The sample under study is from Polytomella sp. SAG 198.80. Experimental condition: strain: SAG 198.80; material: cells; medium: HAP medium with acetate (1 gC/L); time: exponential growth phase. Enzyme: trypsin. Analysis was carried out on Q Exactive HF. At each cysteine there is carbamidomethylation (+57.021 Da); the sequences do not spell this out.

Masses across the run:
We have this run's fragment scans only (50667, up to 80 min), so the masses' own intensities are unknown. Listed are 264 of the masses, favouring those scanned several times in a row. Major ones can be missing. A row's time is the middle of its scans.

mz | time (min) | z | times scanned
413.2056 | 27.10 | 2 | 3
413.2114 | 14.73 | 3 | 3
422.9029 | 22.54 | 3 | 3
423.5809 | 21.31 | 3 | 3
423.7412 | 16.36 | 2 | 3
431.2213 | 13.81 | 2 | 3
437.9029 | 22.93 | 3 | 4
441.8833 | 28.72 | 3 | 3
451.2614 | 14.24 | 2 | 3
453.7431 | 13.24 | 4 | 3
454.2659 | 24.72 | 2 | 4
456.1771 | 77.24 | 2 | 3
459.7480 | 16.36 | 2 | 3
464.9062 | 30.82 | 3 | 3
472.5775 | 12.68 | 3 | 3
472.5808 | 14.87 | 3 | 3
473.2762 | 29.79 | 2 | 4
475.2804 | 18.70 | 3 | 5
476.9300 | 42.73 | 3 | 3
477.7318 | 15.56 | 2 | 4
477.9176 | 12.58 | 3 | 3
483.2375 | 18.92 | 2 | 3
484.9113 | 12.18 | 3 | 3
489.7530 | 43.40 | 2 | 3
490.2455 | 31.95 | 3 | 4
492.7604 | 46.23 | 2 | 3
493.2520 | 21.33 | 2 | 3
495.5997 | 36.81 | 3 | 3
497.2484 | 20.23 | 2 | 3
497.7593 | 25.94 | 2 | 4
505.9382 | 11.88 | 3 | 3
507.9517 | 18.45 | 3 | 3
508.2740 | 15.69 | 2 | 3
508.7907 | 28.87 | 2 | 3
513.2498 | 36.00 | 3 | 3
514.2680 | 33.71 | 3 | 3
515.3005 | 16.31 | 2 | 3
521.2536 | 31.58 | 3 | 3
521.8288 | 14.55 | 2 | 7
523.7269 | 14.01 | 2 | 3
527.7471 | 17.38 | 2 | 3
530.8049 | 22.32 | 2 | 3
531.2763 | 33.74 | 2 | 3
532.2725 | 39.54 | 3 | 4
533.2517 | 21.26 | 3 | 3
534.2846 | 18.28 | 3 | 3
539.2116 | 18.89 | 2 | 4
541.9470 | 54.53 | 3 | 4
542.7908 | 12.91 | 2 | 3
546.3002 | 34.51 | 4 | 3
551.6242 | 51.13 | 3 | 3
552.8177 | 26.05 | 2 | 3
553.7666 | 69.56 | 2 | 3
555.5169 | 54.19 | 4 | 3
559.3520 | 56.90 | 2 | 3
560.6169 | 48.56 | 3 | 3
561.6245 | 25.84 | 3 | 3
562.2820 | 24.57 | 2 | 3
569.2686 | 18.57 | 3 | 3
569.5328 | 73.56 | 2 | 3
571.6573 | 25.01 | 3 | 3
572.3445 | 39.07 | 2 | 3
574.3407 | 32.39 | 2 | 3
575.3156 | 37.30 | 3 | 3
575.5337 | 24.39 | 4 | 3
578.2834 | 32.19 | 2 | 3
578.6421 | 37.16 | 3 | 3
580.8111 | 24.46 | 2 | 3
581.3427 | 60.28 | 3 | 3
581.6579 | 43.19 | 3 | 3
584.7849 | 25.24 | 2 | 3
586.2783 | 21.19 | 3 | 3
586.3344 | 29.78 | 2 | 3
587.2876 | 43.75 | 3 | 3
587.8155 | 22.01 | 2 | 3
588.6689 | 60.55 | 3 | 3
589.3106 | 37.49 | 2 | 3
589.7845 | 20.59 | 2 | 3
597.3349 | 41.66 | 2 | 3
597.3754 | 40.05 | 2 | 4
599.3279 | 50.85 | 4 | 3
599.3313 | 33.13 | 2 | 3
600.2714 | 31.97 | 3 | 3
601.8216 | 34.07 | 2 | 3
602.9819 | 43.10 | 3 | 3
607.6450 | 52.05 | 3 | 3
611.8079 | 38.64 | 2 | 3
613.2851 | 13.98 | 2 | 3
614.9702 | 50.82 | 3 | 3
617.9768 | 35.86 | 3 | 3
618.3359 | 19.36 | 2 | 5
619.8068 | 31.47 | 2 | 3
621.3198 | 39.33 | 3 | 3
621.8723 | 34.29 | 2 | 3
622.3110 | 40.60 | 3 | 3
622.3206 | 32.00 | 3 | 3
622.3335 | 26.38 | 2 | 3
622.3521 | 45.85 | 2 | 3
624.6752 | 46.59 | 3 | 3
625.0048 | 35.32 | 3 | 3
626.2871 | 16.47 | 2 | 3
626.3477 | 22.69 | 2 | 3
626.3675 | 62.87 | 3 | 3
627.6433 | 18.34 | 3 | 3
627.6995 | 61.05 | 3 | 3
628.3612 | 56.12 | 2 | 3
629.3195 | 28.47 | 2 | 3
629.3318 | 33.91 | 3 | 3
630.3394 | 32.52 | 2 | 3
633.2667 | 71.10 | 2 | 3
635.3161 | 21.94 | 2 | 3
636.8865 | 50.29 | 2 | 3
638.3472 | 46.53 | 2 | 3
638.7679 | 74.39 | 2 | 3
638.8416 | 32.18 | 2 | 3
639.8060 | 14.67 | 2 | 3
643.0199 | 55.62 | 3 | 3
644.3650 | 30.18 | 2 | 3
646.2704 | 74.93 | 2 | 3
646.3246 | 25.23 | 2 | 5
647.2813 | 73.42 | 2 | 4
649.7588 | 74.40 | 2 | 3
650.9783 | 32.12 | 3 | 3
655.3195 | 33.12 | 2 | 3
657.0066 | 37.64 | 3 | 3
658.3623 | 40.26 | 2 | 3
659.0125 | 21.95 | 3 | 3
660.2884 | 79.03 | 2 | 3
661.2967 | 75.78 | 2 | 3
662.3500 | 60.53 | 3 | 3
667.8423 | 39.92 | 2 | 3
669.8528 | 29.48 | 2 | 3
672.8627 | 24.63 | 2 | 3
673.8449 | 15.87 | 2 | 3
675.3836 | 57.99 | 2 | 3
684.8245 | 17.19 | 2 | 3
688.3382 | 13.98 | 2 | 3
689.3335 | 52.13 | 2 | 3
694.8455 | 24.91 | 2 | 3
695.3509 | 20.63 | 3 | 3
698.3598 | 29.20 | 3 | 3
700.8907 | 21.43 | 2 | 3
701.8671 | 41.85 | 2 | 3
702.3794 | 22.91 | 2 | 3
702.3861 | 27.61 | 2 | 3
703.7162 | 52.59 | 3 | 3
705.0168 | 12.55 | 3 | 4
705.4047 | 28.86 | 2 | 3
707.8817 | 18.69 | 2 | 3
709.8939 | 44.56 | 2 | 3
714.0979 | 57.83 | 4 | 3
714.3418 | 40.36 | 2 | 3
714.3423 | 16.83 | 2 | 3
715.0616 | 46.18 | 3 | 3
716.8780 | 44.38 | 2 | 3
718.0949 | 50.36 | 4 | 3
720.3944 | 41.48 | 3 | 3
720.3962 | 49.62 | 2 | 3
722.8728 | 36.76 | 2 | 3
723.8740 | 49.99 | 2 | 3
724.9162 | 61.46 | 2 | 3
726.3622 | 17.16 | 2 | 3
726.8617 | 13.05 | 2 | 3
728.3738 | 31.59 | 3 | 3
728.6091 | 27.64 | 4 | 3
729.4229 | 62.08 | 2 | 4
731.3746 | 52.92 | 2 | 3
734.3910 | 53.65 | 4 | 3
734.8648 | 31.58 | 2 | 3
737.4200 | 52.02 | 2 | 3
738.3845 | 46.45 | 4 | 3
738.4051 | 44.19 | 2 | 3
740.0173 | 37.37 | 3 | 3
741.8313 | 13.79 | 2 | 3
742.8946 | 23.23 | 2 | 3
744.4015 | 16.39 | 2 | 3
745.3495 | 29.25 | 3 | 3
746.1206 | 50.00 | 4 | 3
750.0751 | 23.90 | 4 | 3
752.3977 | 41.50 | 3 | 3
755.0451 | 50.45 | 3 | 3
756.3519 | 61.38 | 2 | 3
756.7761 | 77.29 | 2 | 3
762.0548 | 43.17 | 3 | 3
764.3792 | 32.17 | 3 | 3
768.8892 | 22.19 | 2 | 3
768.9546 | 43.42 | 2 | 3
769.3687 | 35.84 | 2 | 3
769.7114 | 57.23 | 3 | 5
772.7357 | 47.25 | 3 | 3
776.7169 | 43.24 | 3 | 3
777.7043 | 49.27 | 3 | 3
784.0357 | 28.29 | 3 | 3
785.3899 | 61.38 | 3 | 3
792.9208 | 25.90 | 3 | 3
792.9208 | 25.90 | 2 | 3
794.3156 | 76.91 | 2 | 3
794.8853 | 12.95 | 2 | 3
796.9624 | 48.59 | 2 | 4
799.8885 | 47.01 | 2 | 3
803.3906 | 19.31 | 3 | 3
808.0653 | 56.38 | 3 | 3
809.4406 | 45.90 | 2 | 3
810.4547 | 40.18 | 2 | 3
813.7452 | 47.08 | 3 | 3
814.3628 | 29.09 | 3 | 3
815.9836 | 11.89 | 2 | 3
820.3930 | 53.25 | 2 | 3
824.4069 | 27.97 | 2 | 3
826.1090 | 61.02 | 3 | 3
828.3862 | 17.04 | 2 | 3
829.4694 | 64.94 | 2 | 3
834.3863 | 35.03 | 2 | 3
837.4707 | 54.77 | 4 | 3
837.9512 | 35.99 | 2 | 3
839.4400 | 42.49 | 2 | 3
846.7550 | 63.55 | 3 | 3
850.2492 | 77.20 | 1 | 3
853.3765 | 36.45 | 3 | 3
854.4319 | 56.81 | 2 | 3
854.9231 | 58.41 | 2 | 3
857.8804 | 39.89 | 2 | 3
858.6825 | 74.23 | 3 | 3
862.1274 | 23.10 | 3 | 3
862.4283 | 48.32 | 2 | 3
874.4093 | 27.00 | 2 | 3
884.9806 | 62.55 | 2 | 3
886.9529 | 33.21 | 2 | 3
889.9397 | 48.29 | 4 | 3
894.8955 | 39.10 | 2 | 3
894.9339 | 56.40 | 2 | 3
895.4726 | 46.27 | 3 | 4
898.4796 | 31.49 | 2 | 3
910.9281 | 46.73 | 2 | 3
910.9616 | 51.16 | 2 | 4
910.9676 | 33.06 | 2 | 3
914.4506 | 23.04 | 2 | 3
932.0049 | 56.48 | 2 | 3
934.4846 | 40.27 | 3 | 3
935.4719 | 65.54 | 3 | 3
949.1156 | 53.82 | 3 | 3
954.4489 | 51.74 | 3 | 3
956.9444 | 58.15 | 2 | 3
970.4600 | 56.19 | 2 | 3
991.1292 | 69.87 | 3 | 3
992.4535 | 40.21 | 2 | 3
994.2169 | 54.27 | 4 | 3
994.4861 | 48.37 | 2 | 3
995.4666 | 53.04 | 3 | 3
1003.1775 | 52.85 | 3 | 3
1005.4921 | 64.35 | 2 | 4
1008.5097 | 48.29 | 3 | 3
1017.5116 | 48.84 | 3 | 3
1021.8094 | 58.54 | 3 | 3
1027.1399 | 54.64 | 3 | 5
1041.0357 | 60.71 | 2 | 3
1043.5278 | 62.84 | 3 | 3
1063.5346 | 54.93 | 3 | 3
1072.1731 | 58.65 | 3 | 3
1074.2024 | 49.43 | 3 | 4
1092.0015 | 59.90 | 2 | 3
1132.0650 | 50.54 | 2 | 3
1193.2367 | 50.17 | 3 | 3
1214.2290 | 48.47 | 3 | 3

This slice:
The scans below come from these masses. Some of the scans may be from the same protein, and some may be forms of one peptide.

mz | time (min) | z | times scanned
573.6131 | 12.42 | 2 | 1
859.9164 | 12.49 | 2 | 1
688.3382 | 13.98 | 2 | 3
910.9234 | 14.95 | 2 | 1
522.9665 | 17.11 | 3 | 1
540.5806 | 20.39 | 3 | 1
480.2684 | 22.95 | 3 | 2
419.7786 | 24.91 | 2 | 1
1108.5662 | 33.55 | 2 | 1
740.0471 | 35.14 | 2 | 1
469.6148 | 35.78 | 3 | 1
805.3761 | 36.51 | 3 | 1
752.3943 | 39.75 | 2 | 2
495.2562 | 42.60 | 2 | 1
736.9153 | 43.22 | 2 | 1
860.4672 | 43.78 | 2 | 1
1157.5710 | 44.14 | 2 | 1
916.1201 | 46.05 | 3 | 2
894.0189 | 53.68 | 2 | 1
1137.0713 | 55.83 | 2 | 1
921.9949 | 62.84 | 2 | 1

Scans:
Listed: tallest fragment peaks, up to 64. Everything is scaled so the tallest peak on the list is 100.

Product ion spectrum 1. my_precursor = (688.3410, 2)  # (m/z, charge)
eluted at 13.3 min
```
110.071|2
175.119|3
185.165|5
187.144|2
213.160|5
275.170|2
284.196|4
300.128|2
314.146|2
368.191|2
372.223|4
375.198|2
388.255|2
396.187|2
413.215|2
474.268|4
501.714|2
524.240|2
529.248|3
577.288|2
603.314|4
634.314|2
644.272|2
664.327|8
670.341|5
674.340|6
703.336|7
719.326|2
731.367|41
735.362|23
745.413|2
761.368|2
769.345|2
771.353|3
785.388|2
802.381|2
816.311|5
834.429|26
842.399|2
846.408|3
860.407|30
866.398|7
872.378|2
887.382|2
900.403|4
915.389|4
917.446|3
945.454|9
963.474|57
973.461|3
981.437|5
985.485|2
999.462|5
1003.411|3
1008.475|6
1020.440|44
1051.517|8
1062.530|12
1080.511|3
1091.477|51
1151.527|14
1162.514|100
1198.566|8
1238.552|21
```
Proposed peptides:
#1 AGANVEVASVESSR, probability 0.98
Ion assignments: 175.119 is y1, 577.288 is y5, 664.327 is y6, 735.362 is y7, 368.191 is y7++, 834.429 is y8, 963.474 is y9, 1062.530 is y10, 314.146 is b4, 413.215 is b5, 945.454 is y9-H2O, 396.187 is b5-NH3, 524.240 is b6-H2O
Probable second peptide in the scan: LVAACEGAEVAER, charge 2, m/z 687.84; its peaks: 213.160 is b2, 284.196 is b3, 375.198 is y3, 474.268 is y4, 731.367 is y7, 860.407 is y8, 1020.440 is y9, 1091.477 is y10, 1162.514 is y11

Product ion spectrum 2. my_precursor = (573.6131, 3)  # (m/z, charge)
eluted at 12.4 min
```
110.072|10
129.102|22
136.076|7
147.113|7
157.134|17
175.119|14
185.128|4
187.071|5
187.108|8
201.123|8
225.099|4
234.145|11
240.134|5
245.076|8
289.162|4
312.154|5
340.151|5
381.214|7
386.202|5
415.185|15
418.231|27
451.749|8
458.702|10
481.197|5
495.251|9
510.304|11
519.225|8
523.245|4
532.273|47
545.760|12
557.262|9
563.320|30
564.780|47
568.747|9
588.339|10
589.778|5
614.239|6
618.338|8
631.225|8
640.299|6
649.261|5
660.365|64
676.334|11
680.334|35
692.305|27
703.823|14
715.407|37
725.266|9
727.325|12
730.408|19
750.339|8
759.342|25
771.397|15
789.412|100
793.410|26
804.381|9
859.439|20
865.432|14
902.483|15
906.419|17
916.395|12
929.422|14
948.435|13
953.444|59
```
Proposed peptides:
#1 AIQGATSHCLGQNFSK, probability 0.99
Ion assignments: 147.113 is y1, 234.145 is y2, 381.214 is y3, 495.251 is y4, 680.334 is y6, 793.410 is y7, 953.444 is y8, 545.760 is y9++, 703.823 is y13++, 185.128 is b2, 129.102 is y1-H2O, 759.342 is y14-NH3++, 157.134 is a2, 110.072 is Imm-H

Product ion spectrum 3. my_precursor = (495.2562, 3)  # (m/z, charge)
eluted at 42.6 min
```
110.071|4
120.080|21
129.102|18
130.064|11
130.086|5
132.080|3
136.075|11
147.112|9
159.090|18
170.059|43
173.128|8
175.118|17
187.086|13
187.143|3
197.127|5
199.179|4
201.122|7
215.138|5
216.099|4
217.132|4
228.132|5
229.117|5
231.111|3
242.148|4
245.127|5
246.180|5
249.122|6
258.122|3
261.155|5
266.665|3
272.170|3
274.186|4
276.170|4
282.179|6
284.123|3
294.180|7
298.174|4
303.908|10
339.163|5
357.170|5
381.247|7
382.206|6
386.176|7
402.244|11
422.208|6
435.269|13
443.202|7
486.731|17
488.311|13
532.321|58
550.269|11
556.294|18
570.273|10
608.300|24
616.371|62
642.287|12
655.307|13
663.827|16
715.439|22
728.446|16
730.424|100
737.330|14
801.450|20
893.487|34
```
Proposed peptides:
#1 WEFKYPTPFIR, probability 0.95
Ion assignments: 175.118 is y1, 435.269 is y3, 532.321 is y4, 266.665 is y4++, 730.424 is y6, 893.487 is y7, 737.330 is b5-NH3, 120.080 is Imm-F, 136.075 is Imm-Y, 159.090 is Imm-W

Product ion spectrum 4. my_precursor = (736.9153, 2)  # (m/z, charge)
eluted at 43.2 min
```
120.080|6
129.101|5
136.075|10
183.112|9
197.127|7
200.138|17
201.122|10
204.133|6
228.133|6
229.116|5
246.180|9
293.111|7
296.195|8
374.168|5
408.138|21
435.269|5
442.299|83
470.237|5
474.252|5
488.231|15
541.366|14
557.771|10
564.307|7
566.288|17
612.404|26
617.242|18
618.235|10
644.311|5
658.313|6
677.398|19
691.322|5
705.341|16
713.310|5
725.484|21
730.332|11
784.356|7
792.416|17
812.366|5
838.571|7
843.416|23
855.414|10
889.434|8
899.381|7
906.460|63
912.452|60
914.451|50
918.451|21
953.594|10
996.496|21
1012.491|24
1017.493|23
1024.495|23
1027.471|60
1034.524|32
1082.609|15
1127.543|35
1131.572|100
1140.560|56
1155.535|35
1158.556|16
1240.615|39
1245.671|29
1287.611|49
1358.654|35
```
Proposed peptides:
#1 QVYEDLLAVPVVK, probability 0.99
Ion assignments: 246.180 is y2, 442.299 is y4, 541.366 is y5, 612.404 is y6, 725.484 is y7, 838.571 is y8, 953.594 is y9, 228.133 is b2, 129.101 is y1-H2O, 374.168 is b3-NH3, 618.235 is b5-NH3, 730.332 is b6-H2O, 843.416 is b7-H2O, 914.451 is b8-H2O, 200.138 is a2, 296.195 is internal VPV, 408.138 is internal YED, 136.075 is Imm-Y

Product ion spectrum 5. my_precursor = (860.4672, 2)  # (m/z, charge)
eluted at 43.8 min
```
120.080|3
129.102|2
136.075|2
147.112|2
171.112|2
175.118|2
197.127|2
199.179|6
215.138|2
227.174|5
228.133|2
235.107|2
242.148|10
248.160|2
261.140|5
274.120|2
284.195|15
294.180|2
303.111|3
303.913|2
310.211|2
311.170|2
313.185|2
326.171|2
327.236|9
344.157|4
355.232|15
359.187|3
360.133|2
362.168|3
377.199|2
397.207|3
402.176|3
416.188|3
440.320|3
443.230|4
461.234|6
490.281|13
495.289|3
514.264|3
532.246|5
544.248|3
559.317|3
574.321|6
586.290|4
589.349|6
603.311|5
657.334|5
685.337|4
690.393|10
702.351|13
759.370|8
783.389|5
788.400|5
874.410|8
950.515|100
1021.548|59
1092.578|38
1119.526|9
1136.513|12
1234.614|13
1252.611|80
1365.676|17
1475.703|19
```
Proposed peptides:
#1 LLGAICAAPYTVLETK, probability 0.99
Ion assignments: 147.112 is y1, 248.160 is y2, 377.199 is y3, 490.281 is y4, 589.349 is y5, 690.393 is y6, 950.515 is y8, 1021.548 is y9, 1092.578 is y10, 1252.611 is y11, 1365.676 is y12, 227.174 is b2, 284.195 is b3, 355.232 is b4, 129.102 is y1-H2O, 359.187 is y3-H2O, 1234.614 is y11-H2O, 199.179 is a2, 327.236 is a4, 171.112 is internal LG, 242.148 is internal LGA, 274.120 is internal IC, 303.111 is internal CAA, 344.157 is internal PYT-H2O, 362.168 is internal PYT, 402.176 is internal GAIC, 461.234 is internal PYTV, 574.321 is internal PYTVL, 136.075 is Imm-Y

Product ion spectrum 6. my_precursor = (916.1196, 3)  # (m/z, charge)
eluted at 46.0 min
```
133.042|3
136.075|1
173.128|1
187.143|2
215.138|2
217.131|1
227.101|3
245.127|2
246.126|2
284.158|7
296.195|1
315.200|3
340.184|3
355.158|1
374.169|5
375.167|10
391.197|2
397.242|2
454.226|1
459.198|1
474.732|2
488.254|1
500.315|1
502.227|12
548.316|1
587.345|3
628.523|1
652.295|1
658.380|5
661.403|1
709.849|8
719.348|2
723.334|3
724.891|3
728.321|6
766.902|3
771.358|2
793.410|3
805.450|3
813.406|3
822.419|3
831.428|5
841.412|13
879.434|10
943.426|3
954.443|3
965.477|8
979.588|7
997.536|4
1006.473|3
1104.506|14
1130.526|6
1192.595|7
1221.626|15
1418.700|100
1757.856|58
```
Proposed peptides:
#1 TLCIPFEQPELPEGAVCFASGKPAK, probability 0.99
Ion assignments: 315.200 is y3, 500.315 is y5, 587.345 is y6, 658.380 is y7, 805.450 is y8, 965.477 is y9, 1192.595 is y12, 1418.700 is y14, 709.849 is y14++, 1757.856 is y17, 879.434 is y17++, 215.138 is b2, 375.167 is b3, 488.254 is b4, 474.732 is y9-NH3++, 187.143 is a2, 217.131 is internal PF-CO, 227.101 is internal PE, 245.127 is internal PF, 340.184 is internal PEL, 355.158 is internal EQP, 374.169 is internal PFE, 454.226 is internal PEGAV, 502.227 is internal PFEQ, 728.321 is internal PFEQPE, 133.042 is Imm-C(cam)

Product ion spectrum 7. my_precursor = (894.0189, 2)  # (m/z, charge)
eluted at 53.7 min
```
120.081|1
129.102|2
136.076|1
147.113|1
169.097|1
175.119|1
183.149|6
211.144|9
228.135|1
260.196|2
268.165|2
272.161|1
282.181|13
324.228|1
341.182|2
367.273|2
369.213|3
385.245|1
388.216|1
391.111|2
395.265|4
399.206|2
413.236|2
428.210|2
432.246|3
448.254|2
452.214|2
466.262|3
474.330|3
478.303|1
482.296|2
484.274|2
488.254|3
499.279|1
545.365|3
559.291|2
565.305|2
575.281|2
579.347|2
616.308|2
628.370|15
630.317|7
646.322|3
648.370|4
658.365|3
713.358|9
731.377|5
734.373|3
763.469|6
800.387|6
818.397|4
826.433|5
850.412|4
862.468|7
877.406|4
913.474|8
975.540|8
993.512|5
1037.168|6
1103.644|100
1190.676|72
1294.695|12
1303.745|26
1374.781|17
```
Proposed peptides:
#1 TTPLALSPSGVFAATIIK, probability 0.99
Ion assignments: 147.113 is y1, 260.196 is y2, 474.330 is y4, 545.365 is y5, 763.469 is y7, 1103.644 is y11, 1190.676 is y12, 1303.745 is y13, 1374.781 is y14, 413.236 is b4, 484.274 is b5, 129.102 is y1-H2O, 466.262 is b5-H2O, 579.347 is b6-H2O, 272.161 is a3, 385.245 is a4, 183.149 is internal PL-CO, 211.144 is internal PL, 282.181 is internal PLA, 341.182 is internal PSGV, 369.213 is internal ALSP, 395.265 is internal PLAL, 482.296 is internal PLALS, 120.081 is Imm-F

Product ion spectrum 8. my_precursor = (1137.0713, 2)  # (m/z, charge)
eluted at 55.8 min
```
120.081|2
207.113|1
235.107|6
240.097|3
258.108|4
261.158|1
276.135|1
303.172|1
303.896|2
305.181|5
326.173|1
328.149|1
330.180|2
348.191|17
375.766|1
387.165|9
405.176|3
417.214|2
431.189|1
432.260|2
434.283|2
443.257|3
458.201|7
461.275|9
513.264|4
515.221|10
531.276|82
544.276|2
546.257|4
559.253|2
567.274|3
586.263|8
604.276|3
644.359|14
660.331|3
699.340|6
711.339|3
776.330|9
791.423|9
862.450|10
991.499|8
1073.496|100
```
Proposed peptides:
#1 EQFAGALYTTTVEAFIPETGK, probability 0.90
Ion assignments: 305.181 is y3, 531.276 is y5, 644.359 is y6, 791.423 is y7, 991.499 is y9, 258.108 is b2, 405.176 is b3, 604.276 is b6, 513.264 is y5-H2O, 240.097 is b2-H2O, 387.165 is b3-H2O, 458.201 is b4-H2O, 515.221 is b5-H2O, 586.263 is b6-H2O, 699.340 is b7-H2O, 261.158 is internal FI, 276.135 is internal QF, 328.149 is internal PET, 348.191 is internal ALY, 120.081 is Imm-F

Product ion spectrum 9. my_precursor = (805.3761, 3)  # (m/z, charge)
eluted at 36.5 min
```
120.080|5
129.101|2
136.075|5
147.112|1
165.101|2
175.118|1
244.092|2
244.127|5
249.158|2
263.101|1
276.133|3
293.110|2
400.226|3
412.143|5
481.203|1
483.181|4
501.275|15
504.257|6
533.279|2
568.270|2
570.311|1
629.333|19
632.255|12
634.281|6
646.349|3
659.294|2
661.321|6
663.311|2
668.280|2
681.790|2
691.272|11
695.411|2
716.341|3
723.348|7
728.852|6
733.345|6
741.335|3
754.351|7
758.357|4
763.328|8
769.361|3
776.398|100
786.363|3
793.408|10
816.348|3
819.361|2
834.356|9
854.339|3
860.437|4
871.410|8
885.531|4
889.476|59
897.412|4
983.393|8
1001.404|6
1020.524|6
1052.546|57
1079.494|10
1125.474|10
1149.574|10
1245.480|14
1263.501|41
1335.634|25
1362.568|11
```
Proposed peptides:
#1 EGGGEAEKGGEFDVYIFQTRPQ, probability 0.90
Ion assignments: 244.127 is y2, 400.226 is y3, 501.275 is y4, 629.333 is y5, 776.398 is y6, 889.476 is y7, 1052.546 is y8, 244.092 is b3, 1001.404 is b11, 1263.501 is b13, 632.255 is b13++, 1362.568 is b14, 681.790 is b14++, 763.328 is b15++, 412.143 is b5-H2O, 483.181 is b6-H2O, 983.393 is b11-H2O, 1245.480 is b13-H2O, 263.101 is internal FD, 276.133 is internal FQ, 533.279 is internal FQTR, 120.080 is Imm-F, 136.075 is Imm-Y

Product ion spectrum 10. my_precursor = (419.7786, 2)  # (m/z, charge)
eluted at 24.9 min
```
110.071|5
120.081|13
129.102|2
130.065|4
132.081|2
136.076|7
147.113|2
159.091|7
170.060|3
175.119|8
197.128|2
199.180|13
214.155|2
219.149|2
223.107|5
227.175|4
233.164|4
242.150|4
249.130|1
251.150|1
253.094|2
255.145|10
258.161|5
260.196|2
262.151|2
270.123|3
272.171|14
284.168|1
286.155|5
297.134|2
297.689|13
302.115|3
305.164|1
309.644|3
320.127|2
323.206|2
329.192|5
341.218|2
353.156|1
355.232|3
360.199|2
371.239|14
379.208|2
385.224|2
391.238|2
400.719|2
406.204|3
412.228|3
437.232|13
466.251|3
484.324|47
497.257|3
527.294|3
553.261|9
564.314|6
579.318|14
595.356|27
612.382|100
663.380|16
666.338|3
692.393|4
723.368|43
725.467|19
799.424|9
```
Proposed peptides:
#1 LLQIVPR, probability 0.99
Ion assignments: 175.119 is y1, 272.171 is y2, 371.239 is y3, 484.324 is y4, 612.382 is y5, 725.467 is y6, 227.175 is b2, 355.232 is b3, 255.145 is y2-NH3, 595.356 is y5-NH3, 199.180 is a2, 197.128 is internal VP, 214.155 is internal LQ-CO, 242.150 is internal LQ, 341.218 is internal QIV

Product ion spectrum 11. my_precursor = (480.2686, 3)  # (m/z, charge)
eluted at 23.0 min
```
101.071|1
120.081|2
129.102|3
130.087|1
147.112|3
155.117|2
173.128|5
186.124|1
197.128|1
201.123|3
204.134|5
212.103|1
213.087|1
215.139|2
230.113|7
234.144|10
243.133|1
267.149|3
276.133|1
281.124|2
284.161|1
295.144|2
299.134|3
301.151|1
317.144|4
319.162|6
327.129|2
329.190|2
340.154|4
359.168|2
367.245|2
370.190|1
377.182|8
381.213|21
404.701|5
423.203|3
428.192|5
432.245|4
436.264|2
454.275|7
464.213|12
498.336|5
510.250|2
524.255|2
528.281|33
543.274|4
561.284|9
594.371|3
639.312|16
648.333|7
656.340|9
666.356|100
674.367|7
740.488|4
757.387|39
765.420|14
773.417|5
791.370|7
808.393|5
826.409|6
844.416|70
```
Proposed peptides:
#1 RPLSPDVIEIDGK, probability 0.99
Ion assignments: 147.112 is y1, 204.134 is y2, 319.162 is y3, 432.245 is y4, 561.284 is y5, 674.367 is y6, 367.245 is b3, 454.275 is b4, 666.356 is b6, 765.420 is b7, 129.102 is y1-H2O, 130.087 is y1-NH3, 186.124 is y2-H2O, 301.151 is y3-H2O, 543.274 is y5-H2O, 436.264 is b4-H2O

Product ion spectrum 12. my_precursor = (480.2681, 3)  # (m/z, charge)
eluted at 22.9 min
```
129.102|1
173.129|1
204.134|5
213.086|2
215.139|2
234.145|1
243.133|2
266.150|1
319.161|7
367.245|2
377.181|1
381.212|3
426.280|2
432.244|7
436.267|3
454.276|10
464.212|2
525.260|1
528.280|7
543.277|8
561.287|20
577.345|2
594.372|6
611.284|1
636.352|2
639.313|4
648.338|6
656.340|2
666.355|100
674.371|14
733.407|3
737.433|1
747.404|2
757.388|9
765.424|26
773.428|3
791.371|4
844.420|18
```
Same precursor as scan 11 and at about the same time. Recurring here: scan 11's b4, b6, b7, y2, y3, y4, y5 and y6.
Proposed peptides:
#1 RPLSPDVIEIDGK, probability 0.99
Ion assignments: 204.134 is y2, 319.161 is y3, 432.244 is y4, 561.287 is y5, 674.371 is y6, 367.245 is b3, 454.276 is b4, 666.355 is b6, 765.424 is b7, 129.102 is y1-H2O, 543.277 is y5-H2O, 436.267 is b4-H2O, 426.280 is a4, 737.433 is a7, 213.086 is internal PD, 215.139 is internal IE-CO, 243.133 is internal IE

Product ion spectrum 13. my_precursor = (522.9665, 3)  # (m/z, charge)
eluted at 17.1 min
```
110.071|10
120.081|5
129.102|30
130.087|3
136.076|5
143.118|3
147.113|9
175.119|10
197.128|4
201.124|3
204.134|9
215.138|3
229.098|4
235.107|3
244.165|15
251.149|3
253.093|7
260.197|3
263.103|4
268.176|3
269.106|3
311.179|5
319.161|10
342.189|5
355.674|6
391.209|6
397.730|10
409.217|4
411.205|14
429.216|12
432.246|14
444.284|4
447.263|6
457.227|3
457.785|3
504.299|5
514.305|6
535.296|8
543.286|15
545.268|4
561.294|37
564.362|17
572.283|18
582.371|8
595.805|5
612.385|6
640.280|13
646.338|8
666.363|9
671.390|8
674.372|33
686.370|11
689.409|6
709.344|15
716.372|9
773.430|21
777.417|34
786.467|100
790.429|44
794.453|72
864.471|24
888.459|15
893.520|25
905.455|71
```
Relative to scan 11, the neutral mass is about 128.09 Da heavier. Recurring here: that scan's y1, y2, y3, y4 and y6. Moved by the same mass: scan 11's b4 to 582.371 (b5 here), b6 to 794.453 (b7 here), b7 to 893.520 (b8 here).
Proposed peptides:
#1 KRPLSPDVIEIDGK, probability 0.99
Ion assignments: 147.113 is y1, 204.134 is y2, 319.161 is y3, 432.246 is y4, 674.372 is y6, 888.459 is y8, 582.371 is b5, 794.453 is b7, 397.730 is b7++, 893.520 is b8, 447.263 is b8++, 129.102 is y1-H2O, 130.087 is y1-NH3, 268.176 is b2-NH3, 564.362 is b5-H2O, 457.227 is internal DVIE

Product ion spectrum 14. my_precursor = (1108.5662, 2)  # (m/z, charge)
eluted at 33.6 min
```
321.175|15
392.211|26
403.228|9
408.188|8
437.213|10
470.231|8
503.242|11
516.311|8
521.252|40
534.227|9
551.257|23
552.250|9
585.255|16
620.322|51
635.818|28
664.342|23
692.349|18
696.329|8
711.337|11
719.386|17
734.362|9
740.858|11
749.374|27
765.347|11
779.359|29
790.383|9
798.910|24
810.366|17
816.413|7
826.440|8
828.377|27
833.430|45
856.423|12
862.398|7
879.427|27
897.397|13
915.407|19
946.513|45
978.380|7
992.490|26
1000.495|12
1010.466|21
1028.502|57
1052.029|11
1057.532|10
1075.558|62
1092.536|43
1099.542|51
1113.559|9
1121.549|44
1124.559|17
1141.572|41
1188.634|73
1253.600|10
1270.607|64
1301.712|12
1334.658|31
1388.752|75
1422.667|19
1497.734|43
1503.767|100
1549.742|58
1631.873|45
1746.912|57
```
Proposed peptides:
#1 IGNNADKDSLLELNVVEASSK, probability 0.99
Ion assignments: 321.175 is y3, 392.211 is y4, 521.252 is y5, 620.322 is y6, 719.386 is y7, 833.430 is y8, 946.513 is y9, 1075.558 is y10, 1188.634 is y11, 1301.712 is y12, 1388.752 is y13, 1503.767 is y14, 1631.873 is y15, 1746.912 is y16, 1052.029 is y20++, 470.231 is b5, 585.255 is b6, 828.377 is b8, 915.407 is b9, 1028.502 is b10, 1141.572 is b11, 1270.607 is b12, 635.818 is b12++, 692.349 is b13++, 1497.734 is b14, 749.374 is b14++, 798.910 is b15++, 503.242 is y5-H2O, 816.413 is y8-NH3, 1057.532 is y10-H2O, 696.329 is b7-NH3, 810.366 is b8-H2O, 897.397 is b9-H2O, 1010.466 is b10-H2O, 1124.559 is b11-NH3, 1253.600 is b12-NH3, 740.858 is b14-NH3++, 790.383 is b15-NH3++, 1000.495 is a10, 1099.542 is parent-H2O++

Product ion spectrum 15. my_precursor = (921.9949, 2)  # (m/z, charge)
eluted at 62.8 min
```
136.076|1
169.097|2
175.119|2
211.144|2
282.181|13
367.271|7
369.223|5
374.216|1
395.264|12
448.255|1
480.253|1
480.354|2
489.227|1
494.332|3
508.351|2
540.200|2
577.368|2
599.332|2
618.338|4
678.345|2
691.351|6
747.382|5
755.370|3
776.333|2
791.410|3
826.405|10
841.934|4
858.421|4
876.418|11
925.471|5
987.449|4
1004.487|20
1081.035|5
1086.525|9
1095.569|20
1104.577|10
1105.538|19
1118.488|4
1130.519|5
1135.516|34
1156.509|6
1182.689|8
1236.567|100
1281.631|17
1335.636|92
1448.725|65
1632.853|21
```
Proposed peptides:
#1 IPALLVTMQEEMLGAAR, probability 0.99
Ion assignments: 175.119 is y1, 374.216 is y4, 618.338 is y6, 747.382 is y7, 876.418 is y8, 1004.487 is y9, 1135.516 is y10, 1236.567 is y11, 1335.636 is y12, 1448.725 is y13, 1632.853 is y15, 211.144 is b2, 282.181 is b3, 395.264 is b4, 508.351 is b5, 858.421 is y8-H2O, 987.449 is y9-NH3, 1118.488 is y10-NH3, 367.271 is a4, 480.354 is a5, 169.097 is internal PA, 494.332 is internal PALLV

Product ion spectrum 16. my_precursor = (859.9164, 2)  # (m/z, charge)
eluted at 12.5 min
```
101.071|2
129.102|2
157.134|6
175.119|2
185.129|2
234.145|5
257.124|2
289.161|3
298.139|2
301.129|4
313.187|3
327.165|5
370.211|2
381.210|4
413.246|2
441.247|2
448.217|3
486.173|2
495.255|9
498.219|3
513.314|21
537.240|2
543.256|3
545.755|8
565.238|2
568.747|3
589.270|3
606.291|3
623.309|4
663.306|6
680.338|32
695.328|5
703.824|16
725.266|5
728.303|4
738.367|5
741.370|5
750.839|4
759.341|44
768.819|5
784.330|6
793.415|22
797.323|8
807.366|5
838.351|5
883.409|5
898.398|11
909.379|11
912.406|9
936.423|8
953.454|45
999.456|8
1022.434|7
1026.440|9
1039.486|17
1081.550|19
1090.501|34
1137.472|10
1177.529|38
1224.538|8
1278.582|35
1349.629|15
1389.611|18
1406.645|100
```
Same neutral mass as scan 2, in a different charge state and at about the same time. Recurring here: that scan's y2, y3, y4, y6, y7, y8, y9++ and y13++.
Proposed peptides:
#1 AIQGATSHCLGQNFSK, probability 0.99
Ion assignments: 234.145 is y2, 381.210 is y3, 495.255 is y4, 623.309 is y5, 680.338 is y6, 793.415 is y7, 953.454 is y8, 1090.501 is y9, 545.755 is y9++, 1177.529 is y10, 589.270 is y10++, 1278.582 is y11, 1349.629 is y12, 1406.645 is y13, 703.824 is y13++, 185.129 is b2, 313.187 is b3, 370.211 is b4, 441.247 is b5, 1039.486 is b10, 129.102 is y1-H2O, 606.291 is y5-NH3, 663.306 is y6-NH3, 936.423 is y8-NH3, 537.240 is y9-NH3++, 1389.611 is y13-NH3, 695.328 is y13-NH3++, 759.341 is y14-NH3++, 909.379 is b9-NH3, 157.134 is a2, 413.246 is a5, 257.124 is internal QGA, 486.173 is internal TSHC, 101.071 is Imm-Q

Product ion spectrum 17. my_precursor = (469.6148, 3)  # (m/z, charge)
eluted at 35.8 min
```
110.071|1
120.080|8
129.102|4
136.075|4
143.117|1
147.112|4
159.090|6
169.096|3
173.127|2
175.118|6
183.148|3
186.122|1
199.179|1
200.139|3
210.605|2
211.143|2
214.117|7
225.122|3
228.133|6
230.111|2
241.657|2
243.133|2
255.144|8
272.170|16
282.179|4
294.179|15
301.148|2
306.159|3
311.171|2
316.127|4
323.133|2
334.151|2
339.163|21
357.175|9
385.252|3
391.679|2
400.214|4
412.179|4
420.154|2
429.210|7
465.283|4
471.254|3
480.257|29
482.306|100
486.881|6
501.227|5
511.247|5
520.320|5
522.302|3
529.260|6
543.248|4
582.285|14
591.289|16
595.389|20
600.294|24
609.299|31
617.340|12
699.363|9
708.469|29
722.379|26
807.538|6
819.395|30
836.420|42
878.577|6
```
Proposed peptides:
#1 VAETQAVIIPIPR, probability 0.99
Ion assignments: 175.118 is y1, 272.170 is y2, 385.252 is y3, 482.306 is y4, 241.657 is y4++, 595.389 is y5, 708.469 is y6, 807.538 is y7, 878.577 is y8, 529.260 is b5, 600.294 is b6, 699.363 is b7, 255.144 is y2-NH3, 465.283 is y4-NH3, 511.247 is b5-H2O, 582.285 is b6-H2O, 143.117 is a2, 183.148 is internal IP-CO, 211.143 is internal IP, 230.111 is internal TQ, 301.148 is internal TQA, 400.214 is internal TQAV

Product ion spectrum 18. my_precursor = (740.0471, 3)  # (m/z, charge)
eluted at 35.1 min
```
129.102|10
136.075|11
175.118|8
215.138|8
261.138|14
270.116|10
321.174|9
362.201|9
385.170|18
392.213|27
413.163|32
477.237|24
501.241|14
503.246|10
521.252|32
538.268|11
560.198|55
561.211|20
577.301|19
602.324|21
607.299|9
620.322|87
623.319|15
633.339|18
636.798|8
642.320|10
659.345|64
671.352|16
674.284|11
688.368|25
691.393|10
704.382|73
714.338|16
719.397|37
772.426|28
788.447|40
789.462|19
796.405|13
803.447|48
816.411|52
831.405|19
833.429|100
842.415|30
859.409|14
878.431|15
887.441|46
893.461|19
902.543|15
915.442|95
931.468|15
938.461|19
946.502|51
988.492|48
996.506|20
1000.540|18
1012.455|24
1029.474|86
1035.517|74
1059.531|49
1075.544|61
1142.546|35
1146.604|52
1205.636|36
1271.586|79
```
Proposed peptides:
#1 IGN[+0.9840]NADKDSLLELNVVEASSK as its M+1 isotope, probability 0.45
#2 IGNN[+0.9840]ADKDSLLELNVVEASSK as its M+1 isotope, probability 0.45
Ion assignments for the first candidate: 321.174 is y3, 392.213 is y4, 521.252 is y5, 620.322 is y6, 719.397 is y7, 833.429 is y8, 946.502 is y9, 1075.544 is y10, 714.338 is b7, 1029.474 is b10, 1142.546 is b11, 1271.586 is b12, 129.102 is y1-H2O, 503.246 is y5-H2O, 602.324 is y6-H2O, 816.411 is y8-NH3, 1012.455 is b10-NH3

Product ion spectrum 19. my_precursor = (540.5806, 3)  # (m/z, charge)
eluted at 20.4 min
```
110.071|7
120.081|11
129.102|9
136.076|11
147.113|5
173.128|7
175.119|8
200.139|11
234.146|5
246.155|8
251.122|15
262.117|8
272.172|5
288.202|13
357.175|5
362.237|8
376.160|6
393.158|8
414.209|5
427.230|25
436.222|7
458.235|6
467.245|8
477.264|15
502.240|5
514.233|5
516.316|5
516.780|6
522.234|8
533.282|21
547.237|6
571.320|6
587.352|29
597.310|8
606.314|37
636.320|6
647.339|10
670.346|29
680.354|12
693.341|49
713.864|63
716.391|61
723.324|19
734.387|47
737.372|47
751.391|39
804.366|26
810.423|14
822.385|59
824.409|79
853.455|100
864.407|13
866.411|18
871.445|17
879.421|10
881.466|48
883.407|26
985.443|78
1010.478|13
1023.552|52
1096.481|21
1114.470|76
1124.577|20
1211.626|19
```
Proposed peptides:
#1 MFNIEYESEDKSK, probability 0.99
Ion assignments: 147.113 is y1, 234.146 is y2, 362.237 is y3, 477.264 is y4, 606.314 is y5, 693.341 is y6, 822.385 is y7, 985.443 is y8, 1114.470 is y9, 393.158 is b3, 129.102 is y1-H2O, 804.366 is y7-H2O, 1096.481 is y9-H2O, 251.122 is a2, 357.175 is internal NIE, 120.081 is Imm-F, 136.076 is Imm-Y

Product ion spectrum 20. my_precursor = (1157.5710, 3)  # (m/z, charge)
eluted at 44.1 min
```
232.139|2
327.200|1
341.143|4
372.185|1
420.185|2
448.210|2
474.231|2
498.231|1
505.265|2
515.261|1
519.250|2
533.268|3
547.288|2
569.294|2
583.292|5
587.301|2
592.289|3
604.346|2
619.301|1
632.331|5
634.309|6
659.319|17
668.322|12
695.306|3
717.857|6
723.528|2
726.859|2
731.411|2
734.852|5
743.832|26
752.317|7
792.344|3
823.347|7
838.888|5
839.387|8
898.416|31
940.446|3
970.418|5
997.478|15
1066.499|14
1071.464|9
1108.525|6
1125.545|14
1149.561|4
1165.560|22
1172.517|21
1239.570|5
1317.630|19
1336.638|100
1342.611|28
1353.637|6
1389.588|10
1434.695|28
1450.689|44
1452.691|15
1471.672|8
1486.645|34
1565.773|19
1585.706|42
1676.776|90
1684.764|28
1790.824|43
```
Proposed peptides:
#1 VNILEGHTSDVTSVILNPENPNQVYTSSLDGR as its M+2 isotope, probability 0.80
#2 VNILEGHTSDVTSVILN[+0.9840]PENPNQVYTSSLDGR as its M+1 isotope, probability 0.10
Deamidation and a 13C precursor both add about 1 Da.
Ion assignments for the first candidate: 232.139 is y2, 547.288 is y5, 634.309 is y6, 898.416 is y8, 997.478 is y9, 1125.545 is y10, 1239.570 is y11, 1336.638 is y12, 1450.689 is y13, 1676.776 is y15, 838.888 is y15++, 1790.824 is y16, 327.200 is b3, 1066.499 is b10, 1165.560 is b11, 583.292 is b11++, 1353.637 is b13, 726.859 is b14++, 1108.525 is y10-NH3, 668.322 is b13-H2O++, 1434.695 is b14-H2O, 717.857 is b14-H2O++, 1452.691 is b27-H2O++, 341.143 is internal NPE, 839.387 is y15++ M+1

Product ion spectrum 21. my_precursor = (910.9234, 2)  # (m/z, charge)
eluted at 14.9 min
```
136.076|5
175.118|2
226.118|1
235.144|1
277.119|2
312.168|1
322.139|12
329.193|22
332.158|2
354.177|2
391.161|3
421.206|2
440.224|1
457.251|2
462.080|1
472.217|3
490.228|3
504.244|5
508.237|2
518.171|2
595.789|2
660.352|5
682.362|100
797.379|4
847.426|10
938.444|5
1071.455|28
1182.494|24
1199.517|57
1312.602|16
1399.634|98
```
Proposed peptides:
#1 SAYVSIQCNDPQQPGR as its M+1 isotope, probability 0.99
Ion assignments: 175.118 is y1, 329.193 is y3, 457.251 is y4, 682.362 is y6, 797.379 is y7, 1071.455 is y9, 1199.517 is y10, 1312.602 is y11, 1399.634 is y12, 322.139 is b3, 421.206 is b4, 508.237 is b5, 312.168 is y3-NH3, 440.224 is y4-NH3, 1182.494 is y10-NH3, 490.228 is b5-H2O, 226.118 is internal PQ, 354.177 is internal PQQ, 136.076 is Imm-Y

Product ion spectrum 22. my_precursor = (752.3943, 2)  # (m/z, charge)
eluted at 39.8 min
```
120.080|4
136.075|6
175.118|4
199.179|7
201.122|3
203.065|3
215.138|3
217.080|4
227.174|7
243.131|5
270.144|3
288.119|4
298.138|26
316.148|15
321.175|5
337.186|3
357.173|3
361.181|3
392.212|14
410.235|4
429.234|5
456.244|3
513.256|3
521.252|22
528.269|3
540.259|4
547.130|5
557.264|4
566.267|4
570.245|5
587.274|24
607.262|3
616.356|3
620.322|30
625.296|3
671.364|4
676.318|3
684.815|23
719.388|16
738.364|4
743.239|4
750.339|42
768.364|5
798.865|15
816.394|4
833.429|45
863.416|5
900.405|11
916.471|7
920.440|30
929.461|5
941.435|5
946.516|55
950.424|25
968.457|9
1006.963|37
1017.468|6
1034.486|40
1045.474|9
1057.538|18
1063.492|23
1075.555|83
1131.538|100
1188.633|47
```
Relative to scan 14, the neutral mass is about 712.34 Da lighter. The peaks in common include scan 14's y4, y5, y6, y7, y8, y9, y10 and y11. Moved by the same mass: scan 14's b9 to 203.065 (b2 here), b11 to 429.234 (b4 here).
Proposed peptides:
#1 DSLLELNVVEASSK, probability 0.99
Ion assignments: 321.175 is y3, 392.212 is y4, 521.252 is y5, 620.322 is y6, 719.388 is y7, 833.429 is y8, 946.516 is y9, 1075.555 is y10, 1188.633 is y11, 203.065 is b2, 316.148 is b3, 429.234 is b4, 1057.538 is y10-H2O, 298.138 is b3-H2O, 540.259 is b5-H2O, 768.364 is b7-NH3, 199.179 is internal LL-CO, 201.122 is internal SL, 215.138 is internal LE-CO, 227.174 is internal LL, 243.131 is internal LE, 288.119 is internal EAS, 357.173 is internal ELN, 456.244 is internal ELNV

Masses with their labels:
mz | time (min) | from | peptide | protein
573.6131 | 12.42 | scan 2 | AIQGATSHCLGQNFSK | proline--tRNA ligase (A0A7S0V630)
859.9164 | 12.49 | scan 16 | AIQGATSHCLGQNFSK | proline--tRNA ligase (A0A7S0V630)
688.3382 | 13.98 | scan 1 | AGANVEVASVESSR | DJ-1/PfpI domain-containing protein (A0A7S0YN02)
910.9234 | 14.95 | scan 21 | SAYVSIQCNDPQQPGR as its M+1 isotope | Anaphase-promoting complex subunit 4 WD40 domain-containing protein (A0A7S0UR52)
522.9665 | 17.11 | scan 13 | KRPLSPDVIEIDGK | Uncharacterized protein (A0A7S0YT11)
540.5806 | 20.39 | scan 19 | MFNIEYESEDKSK | proline--tRNA ligase (A0A7S0V630)
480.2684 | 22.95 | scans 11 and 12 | RPLSPDVIEIDGK | Uncharacterized protein (A0A7S0YT11)
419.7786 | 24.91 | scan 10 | LLQIVPR | Anaphase-promoting complex subunit 4 WD40 domain-containing protein (A0A7S0UR52)
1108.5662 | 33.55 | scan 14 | IGNNADKDSLLELNVVEASSK | Uncharacterized protein (A0A7S0YT11)
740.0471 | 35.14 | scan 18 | IGN[+0.9840]NADKDSLLELNVVEASSK as its M+1 isotope (uncertain) | Uncharacterized protein (A0A7S0YT11)
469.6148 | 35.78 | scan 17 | VAETQAVIIPIPR | proline--tRNA ligase (A0A7S0V630)
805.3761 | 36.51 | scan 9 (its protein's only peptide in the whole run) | EGGGEAEKGGEFDVYIFQTRPQ | Uncharacterized protein (A0A7S0UMM9) (rests on one peptide)
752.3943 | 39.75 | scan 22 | DSLLELNVVEASSK | Uncharacterized protein (A0A7S0YT11)
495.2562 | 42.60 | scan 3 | WEFKYPTPFIR | proline--tRNA ligase (A0A7S0V630)
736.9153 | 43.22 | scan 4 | QVYEDLLAVPVVK | proline--tRNA ligase (A0A7S0V630)
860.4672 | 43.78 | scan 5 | LLGAICAAPYTVLETK | DJ-1/PfpI domain-containing protein (A0A7S0YN02)
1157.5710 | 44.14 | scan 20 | VNILEGHTSDVTSVILNPENPNQVYTSSLDGR as its M+2 isotope (uncertain) | Anaphase-promoting complex subunit 4 WD40 domain-containing protein (A0A7S0UR52)
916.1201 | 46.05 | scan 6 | TLCIPFEQPELPEGAVCFASGKPAK | proline--tRNA ligase (A0A7S0V630)
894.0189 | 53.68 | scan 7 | TTPLALSPSGVFAATIIK | Anaphase-promoting complex subunit 4 WD40 domain-containing protein (A0A7S0UR52)
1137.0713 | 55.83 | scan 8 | EQFAGALYTTTVEAFIPETGK | proline--tRNA ligase (A0A7S0V630)
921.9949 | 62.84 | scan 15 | IPALLVTMQEEMLGAAR | proline--tRNA ligase (A0A7S0V630)

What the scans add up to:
- Scans 1 and 5: 2 peptides of DJ-1/PfpI domain-containing protein (PPAR00522_LOCUS13917, A0A7S0YN02, Polytomella parva). These scans cover residues 77-90 and 148-163 of its 238 residues.
- Scans 2, 3, 4, 6, 8, 15, 16, 17 and 19: 8 peptides of proline--tRNA ligase (PPAR00522_LOCUS13605, A0A7S0V630, Polytomella parva). These scans cover residues 199-209, 241-253, 260-309, 343-355, 444-460 and 514-538 of its 547 residues.
- Scans 7, 10, 20 and 21: 4 peptides of Anaphase-promoting complex subunit 4 WD40 domain-containing protein (PPAR00522_LOCUS3386, A0A7S0UR52, Polytomella parva). These scans cover residues 40-71, 103-118, 150-167 and 394-400 of its 702 residues.
- Scans 11, 12, 13, 14, 18 and 22: 4 peptides of Uncharacterized protein (PPAR00522_LOCUS21716, A0A7S0YT11, Polytomella parva). These scans cover residues 74-87 and 169-189 of its 205 residues.